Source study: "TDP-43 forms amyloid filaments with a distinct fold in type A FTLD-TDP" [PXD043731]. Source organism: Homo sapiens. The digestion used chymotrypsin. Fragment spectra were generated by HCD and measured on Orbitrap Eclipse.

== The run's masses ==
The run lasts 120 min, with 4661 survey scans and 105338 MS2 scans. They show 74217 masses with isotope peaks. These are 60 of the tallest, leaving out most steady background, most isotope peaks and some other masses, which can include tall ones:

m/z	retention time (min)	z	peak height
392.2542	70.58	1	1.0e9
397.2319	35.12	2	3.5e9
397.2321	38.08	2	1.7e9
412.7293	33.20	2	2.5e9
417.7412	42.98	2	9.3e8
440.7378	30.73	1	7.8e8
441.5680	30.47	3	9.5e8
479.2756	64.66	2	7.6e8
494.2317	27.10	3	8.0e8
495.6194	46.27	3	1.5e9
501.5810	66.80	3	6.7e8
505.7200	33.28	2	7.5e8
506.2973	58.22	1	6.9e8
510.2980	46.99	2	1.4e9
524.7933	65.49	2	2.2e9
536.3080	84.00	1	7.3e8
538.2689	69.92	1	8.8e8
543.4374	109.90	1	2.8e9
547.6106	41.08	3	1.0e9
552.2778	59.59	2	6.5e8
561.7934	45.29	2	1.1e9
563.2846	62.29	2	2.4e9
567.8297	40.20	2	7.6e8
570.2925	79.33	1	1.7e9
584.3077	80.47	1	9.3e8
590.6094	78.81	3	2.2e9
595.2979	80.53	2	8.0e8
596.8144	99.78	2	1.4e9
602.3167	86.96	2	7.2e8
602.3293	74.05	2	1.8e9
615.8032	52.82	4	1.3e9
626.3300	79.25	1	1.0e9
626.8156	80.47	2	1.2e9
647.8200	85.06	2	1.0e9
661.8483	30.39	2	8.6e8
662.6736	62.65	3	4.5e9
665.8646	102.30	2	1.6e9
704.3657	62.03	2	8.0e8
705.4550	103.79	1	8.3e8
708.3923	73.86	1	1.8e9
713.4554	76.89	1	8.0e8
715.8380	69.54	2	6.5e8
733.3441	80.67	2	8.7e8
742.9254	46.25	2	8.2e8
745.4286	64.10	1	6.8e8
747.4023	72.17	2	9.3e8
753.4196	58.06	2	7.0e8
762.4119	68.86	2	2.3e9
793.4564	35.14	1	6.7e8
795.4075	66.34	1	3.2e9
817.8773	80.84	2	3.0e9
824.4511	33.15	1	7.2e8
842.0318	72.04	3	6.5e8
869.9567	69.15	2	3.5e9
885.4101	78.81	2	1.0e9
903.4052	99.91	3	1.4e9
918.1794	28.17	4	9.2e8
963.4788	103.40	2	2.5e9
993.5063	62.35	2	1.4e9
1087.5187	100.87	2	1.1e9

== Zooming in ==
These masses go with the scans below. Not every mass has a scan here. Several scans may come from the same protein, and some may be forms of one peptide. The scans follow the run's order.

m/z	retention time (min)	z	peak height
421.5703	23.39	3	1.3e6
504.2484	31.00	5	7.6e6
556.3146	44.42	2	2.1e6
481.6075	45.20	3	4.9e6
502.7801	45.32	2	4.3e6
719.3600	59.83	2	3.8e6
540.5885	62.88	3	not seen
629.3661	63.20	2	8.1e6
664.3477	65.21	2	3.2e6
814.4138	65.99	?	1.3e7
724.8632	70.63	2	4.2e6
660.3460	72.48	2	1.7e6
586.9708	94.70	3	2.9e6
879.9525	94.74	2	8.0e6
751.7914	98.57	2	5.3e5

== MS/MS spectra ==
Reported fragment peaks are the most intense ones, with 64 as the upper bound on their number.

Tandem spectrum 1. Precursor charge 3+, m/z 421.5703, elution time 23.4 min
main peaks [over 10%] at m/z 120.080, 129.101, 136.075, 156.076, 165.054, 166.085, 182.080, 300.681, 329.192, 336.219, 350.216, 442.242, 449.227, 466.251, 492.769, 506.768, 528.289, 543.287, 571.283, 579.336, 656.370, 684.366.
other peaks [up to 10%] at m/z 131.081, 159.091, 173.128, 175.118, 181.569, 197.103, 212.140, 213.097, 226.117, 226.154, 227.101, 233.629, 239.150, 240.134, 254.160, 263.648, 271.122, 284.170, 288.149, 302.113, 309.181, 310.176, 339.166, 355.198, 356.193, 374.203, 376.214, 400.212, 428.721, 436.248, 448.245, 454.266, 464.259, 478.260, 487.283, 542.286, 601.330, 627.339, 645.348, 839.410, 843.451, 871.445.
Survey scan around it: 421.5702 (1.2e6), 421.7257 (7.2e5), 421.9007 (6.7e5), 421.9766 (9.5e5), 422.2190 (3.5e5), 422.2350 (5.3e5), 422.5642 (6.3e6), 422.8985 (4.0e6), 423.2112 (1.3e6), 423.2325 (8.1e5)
Annotation:
| m/z | ion |
|---|---|
| 156.076 | y1 +H |
| 213.097 | y2 +G |
| 466.251 | y4 +PR |
| 233.629 | y4++ |
| 579.336 | y5 +I |
| 442.242 | b4 |
| 571.283 | b5 +E |
| 684.366 | b6 +I |
| 449.227 | y4-NH3 |
| 239.150 | b2-NH3 |
| 120.080 | b2-NH3++ |
| 543.287 | a5 |
| 656.370 | a6 |
Match: VRGEEIIPRGH (near certain)

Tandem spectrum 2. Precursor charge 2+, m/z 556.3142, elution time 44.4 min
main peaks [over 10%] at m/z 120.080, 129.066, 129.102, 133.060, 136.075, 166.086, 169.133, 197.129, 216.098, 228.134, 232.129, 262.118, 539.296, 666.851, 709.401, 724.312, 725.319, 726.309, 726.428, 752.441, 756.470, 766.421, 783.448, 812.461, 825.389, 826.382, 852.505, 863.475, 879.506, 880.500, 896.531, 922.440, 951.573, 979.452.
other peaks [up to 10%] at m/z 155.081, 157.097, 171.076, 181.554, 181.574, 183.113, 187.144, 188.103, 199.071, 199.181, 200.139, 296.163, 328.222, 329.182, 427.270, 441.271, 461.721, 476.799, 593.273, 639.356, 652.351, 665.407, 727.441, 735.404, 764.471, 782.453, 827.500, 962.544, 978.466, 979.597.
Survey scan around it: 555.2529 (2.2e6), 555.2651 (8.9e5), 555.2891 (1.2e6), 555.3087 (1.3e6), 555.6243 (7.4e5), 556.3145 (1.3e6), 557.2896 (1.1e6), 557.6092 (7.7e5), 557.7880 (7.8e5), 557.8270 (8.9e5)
Annotation:
| m/z | ion |
|---|---|
| 133.060 | y1 +N |
| 232.129 | y2 +V |
| 726.428 | y6 |
| 783.448 | y7 +G |
| 896.531 | y8 +L |
| 216.098 | b2 +TN |
| 329.182 | b3 +L |
| 639.356 | b6 +GPR |
| 752.441 | b7 +L |
| 880.500 | b8 +Q |
| 709.401 | y6-NH3 |
| 766.421 | y7-NH3 |
| 879.506 | y8-NH3 |
| 199.071 | b2-NH3 |
| 863.475 | b8-NH3 |
| 962.544 | b9-NH3 |
| 188.103 | a2 |
| 852.505 | a8 |
| 155.081 | internal-GP |
| 200.139 | internal-NL-CO |
| 228.134 | internal-NL |
Match: TNLGPRLQVN (near certain)

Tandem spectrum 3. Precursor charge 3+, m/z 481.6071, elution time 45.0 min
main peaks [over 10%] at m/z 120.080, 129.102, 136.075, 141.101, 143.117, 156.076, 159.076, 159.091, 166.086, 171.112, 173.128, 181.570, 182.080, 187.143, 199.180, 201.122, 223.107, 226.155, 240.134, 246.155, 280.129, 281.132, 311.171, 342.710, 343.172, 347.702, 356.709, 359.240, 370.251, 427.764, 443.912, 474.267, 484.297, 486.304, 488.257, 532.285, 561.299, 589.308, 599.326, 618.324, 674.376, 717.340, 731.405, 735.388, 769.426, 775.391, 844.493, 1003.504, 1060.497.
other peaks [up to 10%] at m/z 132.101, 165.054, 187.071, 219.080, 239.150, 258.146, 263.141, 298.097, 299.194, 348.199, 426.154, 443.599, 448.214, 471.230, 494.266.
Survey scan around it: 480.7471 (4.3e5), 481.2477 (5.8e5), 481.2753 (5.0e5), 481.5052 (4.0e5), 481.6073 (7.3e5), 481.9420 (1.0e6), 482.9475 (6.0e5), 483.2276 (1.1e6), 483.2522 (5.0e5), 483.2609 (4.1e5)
Annotation:
| m/z | ion |
|---|---|
| 132.101 | y1 +L |
| 359.240 | y3 +AR |
| 474.267 | y4 +D |
| 561.299 | y5 +S |
| 674.376 | y6 +L |
| 731.405 | y7 +G |
| 844.493 | y8 +I |
| 187.071 | b2 +DA |
| 343.172 | b3 +R |
| 471.230 | b4 +Q |
| 599.326 | b5 +K |
| 356.709 | b6++ +I |
| 769.426 | b7 +G |
| 347.702 | b6-H2O++ |
| 348.199 | b6-NH3++ |
| 159.076 | a2 |
| 240.134 | internal-GLS-H2O |
| 258.146 | internal-GLS |
| 484.297 | internal-ARQK |
Match: DARQKIGLSDARL (near certain)

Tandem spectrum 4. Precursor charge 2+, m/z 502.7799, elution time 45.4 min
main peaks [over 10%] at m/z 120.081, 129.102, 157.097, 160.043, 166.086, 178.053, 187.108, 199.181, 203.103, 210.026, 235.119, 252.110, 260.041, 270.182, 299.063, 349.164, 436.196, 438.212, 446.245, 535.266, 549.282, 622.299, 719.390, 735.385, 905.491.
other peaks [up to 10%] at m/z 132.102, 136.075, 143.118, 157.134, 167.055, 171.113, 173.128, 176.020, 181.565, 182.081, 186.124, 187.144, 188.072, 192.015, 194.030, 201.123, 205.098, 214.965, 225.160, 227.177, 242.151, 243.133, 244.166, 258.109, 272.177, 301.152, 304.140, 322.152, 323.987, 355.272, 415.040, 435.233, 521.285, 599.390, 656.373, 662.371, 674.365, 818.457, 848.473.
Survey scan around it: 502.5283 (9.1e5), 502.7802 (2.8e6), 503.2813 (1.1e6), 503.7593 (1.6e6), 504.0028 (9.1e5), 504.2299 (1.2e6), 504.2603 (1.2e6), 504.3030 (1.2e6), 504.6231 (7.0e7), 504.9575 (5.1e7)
Annotation:
| m/z | ion |
|---|---|
| 187.108 | y2 +PA |
| 301.152 | y3 +N |
| 438.212 | y4 +H |
| 535.266 | y5 +P |
| 622.299 | y6 +S |
| 735.385 | y7 +L |
| 848.473 | y8 +L |
| 905.491 | y9 +G |
| 157.097 | b2 +VG |
| 270.182 | b3 +L |
| 818.457 | b8 |
| 129.102 | a2 |
| 304.140 | internal-SPH-H2O |
| 322.152 | internal-SPH |
| 349.164 | internal-PHN |
| 436.196 | internal-SPHN |
Match: VGLLSPHNPA (near certain)

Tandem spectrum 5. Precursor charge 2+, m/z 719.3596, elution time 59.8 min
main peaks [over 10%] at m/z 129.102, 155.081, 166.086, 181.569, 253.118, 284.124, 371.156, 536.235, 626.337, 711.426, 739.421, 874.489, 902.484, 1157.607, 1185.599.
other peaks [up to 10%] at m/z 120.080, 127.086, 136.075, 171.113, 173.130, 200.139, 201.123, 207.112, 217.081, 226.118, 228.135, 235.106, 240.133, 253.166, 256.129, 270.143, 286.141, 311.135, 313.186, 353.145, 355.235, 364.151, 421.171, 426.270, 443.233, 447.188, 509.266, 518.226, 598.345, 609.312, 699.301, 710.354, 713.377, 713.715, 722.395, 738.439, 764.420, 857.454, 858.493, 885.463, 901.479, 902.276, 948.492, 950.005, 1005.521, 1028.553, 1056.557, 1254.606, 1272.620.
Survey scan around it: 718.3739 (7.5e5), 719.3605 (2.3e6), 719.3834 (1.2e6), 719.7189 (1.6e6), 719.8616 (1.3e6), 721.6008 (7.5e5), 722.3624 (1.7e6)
Annotation:
| m/z | ion |
|---|---|
| 166.086 | y1 +F |
| 253.118 | y2 +S |
| 536.235 | y5 +PGE |
| 699.301 | y6 +Y |
| 626.337 | b5 |
| 739.421 | b6 +L |
| 902.484 | b7 +Y |
| 1056.557 | b9 +PG |
| 1185.599 | b10 +E |
| 235.106 | y2-H2O |
| 364.151 | y3-H2O |
| 421.171 | y4-H2O |
| 518.226 | y5-H2O |
| 253.166 | b2-NH3 |
| 609.312 | b5-NH3 |
| 722.395 | b6-NH3 |
| 885.463 | b7-NH3 |
| 443.233 | b7-NH3++ |
| 598.345 | a5 |
| 711.426 | a6 |
| 874.489 | a7 |
| 1157.607 | a10 |
| 710.354 | p-H2O++ |
| 127.086 | internal-PG-CO |
| 155.081 | internal-PG |
| 217.081 | internal-ES |
| 284.124 | internal-PGE |
| 371.156 | internal-PGES |
| 447.188 | internal-YPGE |
| 120.080 | F immonium |
| 136.075 | Y immonium |
Match: LRNNQLYPGESF (near certain)

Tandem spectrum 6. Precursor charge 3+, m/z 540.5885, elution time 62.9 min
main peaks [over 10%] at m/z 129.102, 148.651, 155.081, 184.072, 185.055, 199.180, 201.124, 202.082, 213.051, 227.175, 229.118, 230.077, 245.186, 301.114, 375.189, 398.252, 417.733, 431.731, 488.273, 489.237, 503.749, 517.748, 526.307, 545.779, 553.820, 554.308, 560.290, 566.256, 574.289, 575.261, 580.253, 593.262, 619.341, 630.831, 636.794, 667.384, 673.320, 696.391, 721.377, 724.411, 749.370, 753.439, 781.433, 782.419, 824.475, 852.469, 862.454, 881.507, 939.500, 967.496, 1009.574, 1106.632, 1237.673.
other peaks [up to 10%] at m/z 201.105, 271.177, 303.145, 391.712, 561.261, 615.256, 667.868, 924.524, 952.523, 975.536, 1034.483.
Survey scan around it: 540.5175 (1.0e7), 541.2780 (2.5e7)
Annotation: no assignments
Match: unidentified

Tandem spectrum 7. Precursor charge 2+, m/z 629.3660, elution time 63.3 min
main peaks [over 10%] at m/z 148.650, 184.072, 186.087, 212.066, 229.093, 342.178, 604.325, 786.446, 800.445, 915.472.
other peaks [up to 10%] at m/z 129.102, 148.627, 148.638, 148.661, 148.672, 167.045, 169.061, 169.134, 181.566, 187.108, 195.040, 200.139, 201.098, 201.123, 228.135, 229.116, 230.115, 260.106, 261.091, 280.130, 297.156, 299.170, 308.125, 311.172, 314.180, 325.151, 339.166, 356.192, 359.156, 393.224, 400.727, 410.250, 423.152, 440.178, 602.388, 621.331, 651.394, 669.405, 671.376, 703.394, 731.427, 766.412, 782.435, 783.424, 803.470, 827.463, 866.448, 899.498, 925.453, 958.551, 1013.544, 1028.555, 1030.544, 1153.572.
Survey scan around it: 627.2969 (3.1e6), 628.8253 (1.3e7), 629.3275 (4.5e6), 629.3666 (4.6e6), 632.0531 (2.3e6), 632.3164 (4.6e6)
Annotation:
| m/z | ion |
|---|---|
| 602.388 | y5 |
| 731.427 | y6 +E |
| 958.551 | y9 +GVA |
| 186.087 | b2 +AN |
| 299.170 | b3 +L |
| 356.192 | b4 +G |
| 783.424 | b8 |
| 393.224 | y7-NH3++ |
| 169.061 | b2-NH3 |
| 339.166 | b4-NH3 |
| 766.412 | b8-NH3 |
Match: ANLGVAEKTQLL via the M+1 peak (very likely)

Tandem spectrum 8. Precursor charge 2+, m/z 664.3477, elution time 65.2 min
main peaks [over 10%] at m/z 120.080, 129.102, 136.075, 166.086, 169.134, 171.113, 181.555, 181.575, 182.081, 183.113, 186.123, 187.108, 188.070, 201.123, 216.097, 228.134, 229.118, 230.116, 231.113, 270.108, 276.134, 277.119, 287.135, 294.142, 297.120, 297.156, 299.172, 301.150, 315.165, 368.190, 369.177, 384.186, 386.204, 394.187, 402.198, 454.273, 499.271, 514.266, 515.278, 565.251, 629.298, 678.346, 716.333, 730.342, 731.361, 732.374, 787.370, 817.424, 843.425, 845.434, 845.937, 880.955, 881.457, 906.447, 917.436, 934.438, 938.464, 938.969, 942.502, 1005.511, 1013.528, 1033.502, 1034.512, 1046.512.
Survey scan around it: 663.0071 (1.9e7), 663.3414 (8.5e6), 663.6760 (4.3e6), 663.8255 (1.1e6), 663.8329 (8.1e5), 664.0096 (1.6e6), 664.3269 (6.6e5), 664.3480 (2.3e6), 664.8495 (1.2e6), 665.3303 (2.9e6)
Annotation:
| m/z | ion |
|---|---|
| 166.086 | y1 +F |
| 514.266 | y4 +GKY |
| 629.298 | y5 +D |
| 730.342 | y6 +T |
| 843.425 | y7 +I |
| 942.502 | y8 +V |
| 1013.528 | y9 +A |
| 187.108 | b2 +VS |
| 315.165 | b3 +Q |
| 386.204 | b4 +A |
| 297.156 | b3-H2O |
| 368.190 | b4-H2O |
| 369.177 | b4-NH3 |
| 287.135 | internal-SQA |
| 299.172 | internal-QAV |
| 301.150 | internal-DGK |
| 402.198 | internal-TDGK |
| 120.080 | F immonium |
| 136.075 | Y immonium |
Match: VSQAVITDGKYF (near certain)

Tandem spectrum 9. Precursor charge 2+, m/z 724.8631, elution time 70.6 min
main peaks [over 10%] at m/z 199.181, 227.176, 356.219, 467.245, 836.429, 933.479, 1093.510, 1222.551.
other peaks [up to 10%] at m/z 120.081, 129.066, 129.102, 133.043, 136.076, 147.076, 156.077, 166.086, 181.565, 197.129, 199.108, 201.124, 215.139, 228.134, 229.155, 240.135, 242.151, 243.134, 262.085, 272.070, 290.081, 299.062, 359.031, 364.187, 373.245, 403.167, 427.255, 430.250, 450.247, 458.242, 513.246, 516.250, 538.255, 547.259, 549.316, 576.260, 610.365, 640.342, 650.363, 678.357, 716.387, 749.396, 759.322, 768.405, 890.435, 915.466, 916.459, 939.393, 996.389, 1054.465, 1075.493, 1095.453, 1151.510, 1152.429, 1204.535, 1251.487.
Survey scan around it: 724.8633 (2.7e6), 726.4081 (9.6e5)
Annotation:
| m/z | ion |
|---|---|
| 166.086 | y1 +F |
| 450.247 | y4 +RGA |
| 549.316 | y5 +V |
| 678.357 | y6 +E |
| 749.396 | y7 +A |
| 836.429 | y8 +S |
| 933.479 | y9 +P |
| 467.245 | y9++ |
| 1093.510 | y10 +C(cam) |
| 547.259 | y10++ |
| 1222.551 | y11 +E |
| 227.176 | b2 +LL |
| 356.219 | b3 +E |
| 516.250 | b4 +C(cam) |
| 915.466 | y9-H2O |
| 916.459 | y9-NH3 |
| 458.242 | y9-H2O++ |
| 1075.493 | y10-H2O |
| 538.255 | y10-H2O++ |
| 1204.535 | y11-H2O |
| 199.181 | a2 |
| 129.066 | internal-GA |
| 215.139 | internal-LE-CO |
| 243.134 | internal-LE |
| 262.085 | internal-EC(cam)-CO |
| 272.070 | internal-EC(cam)-H2O |
| 290.081 | internal-EC(cam) |
| 403.167 | internal-LEC(cam) |
| 640.342 | internal-PSAEVR |
| 120.081 | F immonium |
| 133.043 | C(cam) immonium |
Match: LLEC(cam)PSAEVRGAF (near certain)

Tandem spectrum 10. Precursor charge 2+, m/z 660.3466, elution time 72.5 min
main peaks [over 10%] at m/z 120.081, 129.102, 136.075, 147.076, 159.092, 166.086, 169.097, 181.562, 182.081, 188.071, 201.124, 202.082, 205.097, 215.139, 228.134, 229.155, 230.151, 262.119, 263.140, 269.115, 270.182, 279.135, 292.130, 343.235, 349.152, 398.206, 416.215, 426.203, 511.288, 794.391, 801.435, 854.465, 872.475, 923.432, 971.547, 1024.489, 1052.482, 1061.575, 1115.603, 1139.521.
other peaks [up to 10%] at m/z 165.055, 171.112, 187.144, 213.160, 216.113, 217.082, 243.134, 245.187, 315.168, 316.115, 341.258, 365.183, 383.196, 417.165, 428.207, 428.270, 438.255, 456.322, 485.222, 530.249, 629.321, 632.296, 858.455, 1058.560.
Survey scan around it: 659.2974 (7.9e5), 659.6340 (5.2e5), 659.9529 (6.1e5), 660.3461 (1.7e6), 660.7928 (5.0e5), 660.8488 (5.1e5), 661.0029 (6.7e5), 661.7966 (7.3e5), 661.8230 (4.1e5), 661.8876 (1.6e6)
Annotation:
| m/z | ion |
|---|---|
| 205.097 | y1 +W |
| 262.119 | y2 +G |
| 349.152 | y3 +S |
| 230.151 | b2 +TK |
| 343.235 | b3 +I |
| 456.322 | b4 +L |
| 801.435 | b7 +TDE |
| 872.475 | b8 +A |
| 971.547 | b9 +V |
| 1058.560 | b10 +S |
| 1115.603 | b11 +G |
| 854.465 | b8-H2O |
| 315.168 | internal-AVSG |
| 316.115 | internal-DEA |
| 417.165 | internal-TDEA |
| 159.092 | W immonium |
Match: TKILTDEAVSGW (near certain)

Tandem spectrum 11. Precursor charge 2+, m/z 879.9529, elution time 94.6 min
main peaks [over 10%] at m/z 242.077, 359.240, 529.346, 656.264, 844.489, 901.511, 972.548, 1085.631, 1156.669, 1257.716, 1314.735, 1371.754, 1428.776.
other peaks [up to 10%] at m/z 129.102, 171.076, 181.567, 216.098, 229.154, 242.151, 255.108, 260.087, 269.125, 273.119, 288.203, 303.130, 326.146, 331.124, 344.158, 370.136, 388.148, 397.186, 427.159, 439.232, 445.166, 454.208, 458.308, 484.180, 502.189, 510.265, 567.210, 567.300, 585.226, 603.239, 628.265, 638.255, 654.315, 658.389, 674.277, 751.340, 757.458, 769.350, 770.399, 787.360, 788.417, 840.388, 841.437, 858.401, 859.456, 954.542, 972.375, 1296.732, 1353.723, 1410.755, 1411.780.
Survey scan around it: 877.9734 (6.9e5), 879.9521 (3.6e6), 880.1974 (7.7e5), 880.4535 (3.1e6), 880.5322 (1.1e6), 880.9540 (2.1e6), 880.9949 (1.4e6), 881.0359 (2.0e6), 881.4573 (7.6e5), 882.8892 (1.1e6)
Annotation:
| m/z | ion |
|---|---|
| 288.203 | y2 +RL |
| 359.240 | y3 +A |
| 458.308 | y4 +V |
| 529.346 | y5 +A |
| 658.389 | y6 +E |
| 757.458 | y7 +V |
| 844.489 | y8 +S |
| 901.511 | y9 +G |
| 972.548 | y10 +A |
| 1085.631 | y11 +I |
| 1156.669 | y12 +A |
| 1257.716 | y13 +T |
| 1314.735 | y14 +G |
| 1371.754 | y15 +G |
| 1428.776 | y16 +G |
| 260.087 | b3 +DSG |
| 331.124 | b4 +A |
| 388.148 | b5 +G |
| 445.166 | b6 +G |
| 502.189 | b7 +G |
| 603.239 | b8 +T |
| 674.277 | b9 +A |
| 787.360 | b10 +I |
| 858.401 | b11 +A |
| 954.542 | y10-H2O |
| 1296.732 | y14-H2O |
| 242.077 | b3-H2O |
| 370.136 | b5-H2O |
| 427.159 | b6-H2O |
| 484.180 | b7-H2O |
| 585.226 | b8-H2O |
| 656.264 | b9-H2O |
| 769.350 | b10-H2O |
| 840.388 | b11-H2O |
| 303.130 | a4 |
| 216.098 | internal-SGA |
| 242.151 | internal-IAG |
| 273.119 | internal-SGAG |
Match: DSGAGGGTAIAGSVEAVARL (near certain)

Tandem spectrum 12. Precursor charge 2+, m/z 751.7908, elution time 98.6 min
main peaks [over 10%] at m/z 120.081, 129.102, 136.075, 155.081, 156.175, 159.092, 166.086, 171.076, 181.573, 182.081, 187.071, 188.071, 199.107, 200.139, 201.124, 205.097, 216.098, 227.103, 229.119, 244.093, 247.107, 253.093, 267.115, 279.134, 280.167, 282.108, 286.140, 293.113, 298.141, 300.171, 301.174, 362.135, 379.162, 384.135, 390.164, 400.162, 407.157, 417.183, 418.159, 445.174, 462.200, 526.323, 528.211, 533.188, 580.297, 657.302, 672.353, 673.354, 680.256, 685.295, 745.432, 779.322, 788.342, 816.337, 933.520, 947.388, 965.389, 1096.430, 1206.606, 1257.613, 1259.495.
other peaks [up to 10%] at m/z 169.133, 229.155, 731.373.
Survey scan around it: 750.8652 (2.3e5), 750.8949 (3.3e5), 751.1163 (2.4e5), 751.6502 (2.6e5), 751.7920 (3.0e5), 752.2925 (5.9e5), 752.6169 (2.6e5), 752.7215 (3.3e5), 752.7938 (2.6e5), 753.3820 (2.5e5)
Annotation:
| m/z | ion |
|---|---|
| 418.159 | y3 +HMM |
| 533.188 | y4 +D |
| 680.256 | y5 +F |
| 779.322 | y6 +V |
| 390.164 | y6++ |
| 965.389 | y8 +GE |
| 1096.430 | y9 +M |
| 1259.495 | y10 +Y |
| 244.093 | b3 +GGE |
| 407.157 | b4 +Y |
| 216.098 | a3 |
| 379.162 | a4 |
| 286.140 | internal-GEV |
| 384.135 | internal-DHM |
| 400.162 | internal-FDH |
| 417.183 | internal-MGEV |
| 120.081 | F immonium |
| 136.075 | Y immonium |
Match: GGEYMGEVFDHMM (near certain)

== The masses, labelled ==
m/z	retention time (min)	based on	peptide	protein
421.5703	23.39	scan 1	VRGEEIIPRGH	MRPS30
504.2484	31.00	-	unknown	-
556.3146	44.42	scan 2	TNLGPRLQVN	USP9X
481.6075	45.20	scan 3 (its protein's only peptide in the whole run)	DARQKIGLSDARL	POLDIP3 (rests on one peptide)
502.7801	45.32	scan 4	VGLLSPHNPA	MRPS30
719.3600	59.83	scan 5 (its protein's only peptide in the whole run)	LRNNQLYPGESF	PRORP (rests on one peptide)
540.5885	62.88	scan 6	unknown	-
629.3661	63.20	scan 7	ANLGVAEKTQLL via the M+1 peak	USP9X (or a close relative)
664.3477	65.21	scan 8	VSQAVITDGKYF	MRPS30
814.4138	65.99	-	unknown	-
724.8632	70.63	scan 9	LLEC(cam)PSAEVRGAF	USP9X (or a close relative)
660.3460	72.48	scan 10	TKILTDEAVSGW	USP9X
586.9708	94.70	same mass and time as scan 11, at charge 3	DSGAGGGTAIAGSVEAVARL	LHPP
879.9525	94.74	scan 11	DSGAGGGTAIAGSVEAVARL	LHPP
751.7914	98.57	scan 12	GGEYMGEVFDHMM	USP9X (or a close relative)

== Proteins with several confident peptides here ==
- Scans 1, 4 and 8: 3 peptides of Large ribosomal subunit protein mL65 (MRPS30, Q9NP92). These scans cover residues 185-194, 211-221 and 356-367 of its 439 residues.
- Scans 2, 7, 9, 10 and 12: 5 peptides of Ubiquitin carboxyl-terminal hydrolase 9X (USP9X, Q93008). These scans cover residues 129-140, 798-807, 1922-1934, 2104-2116 and 2186-2197 of its 2554 residues. 3 of the peptides could also come from a close relative.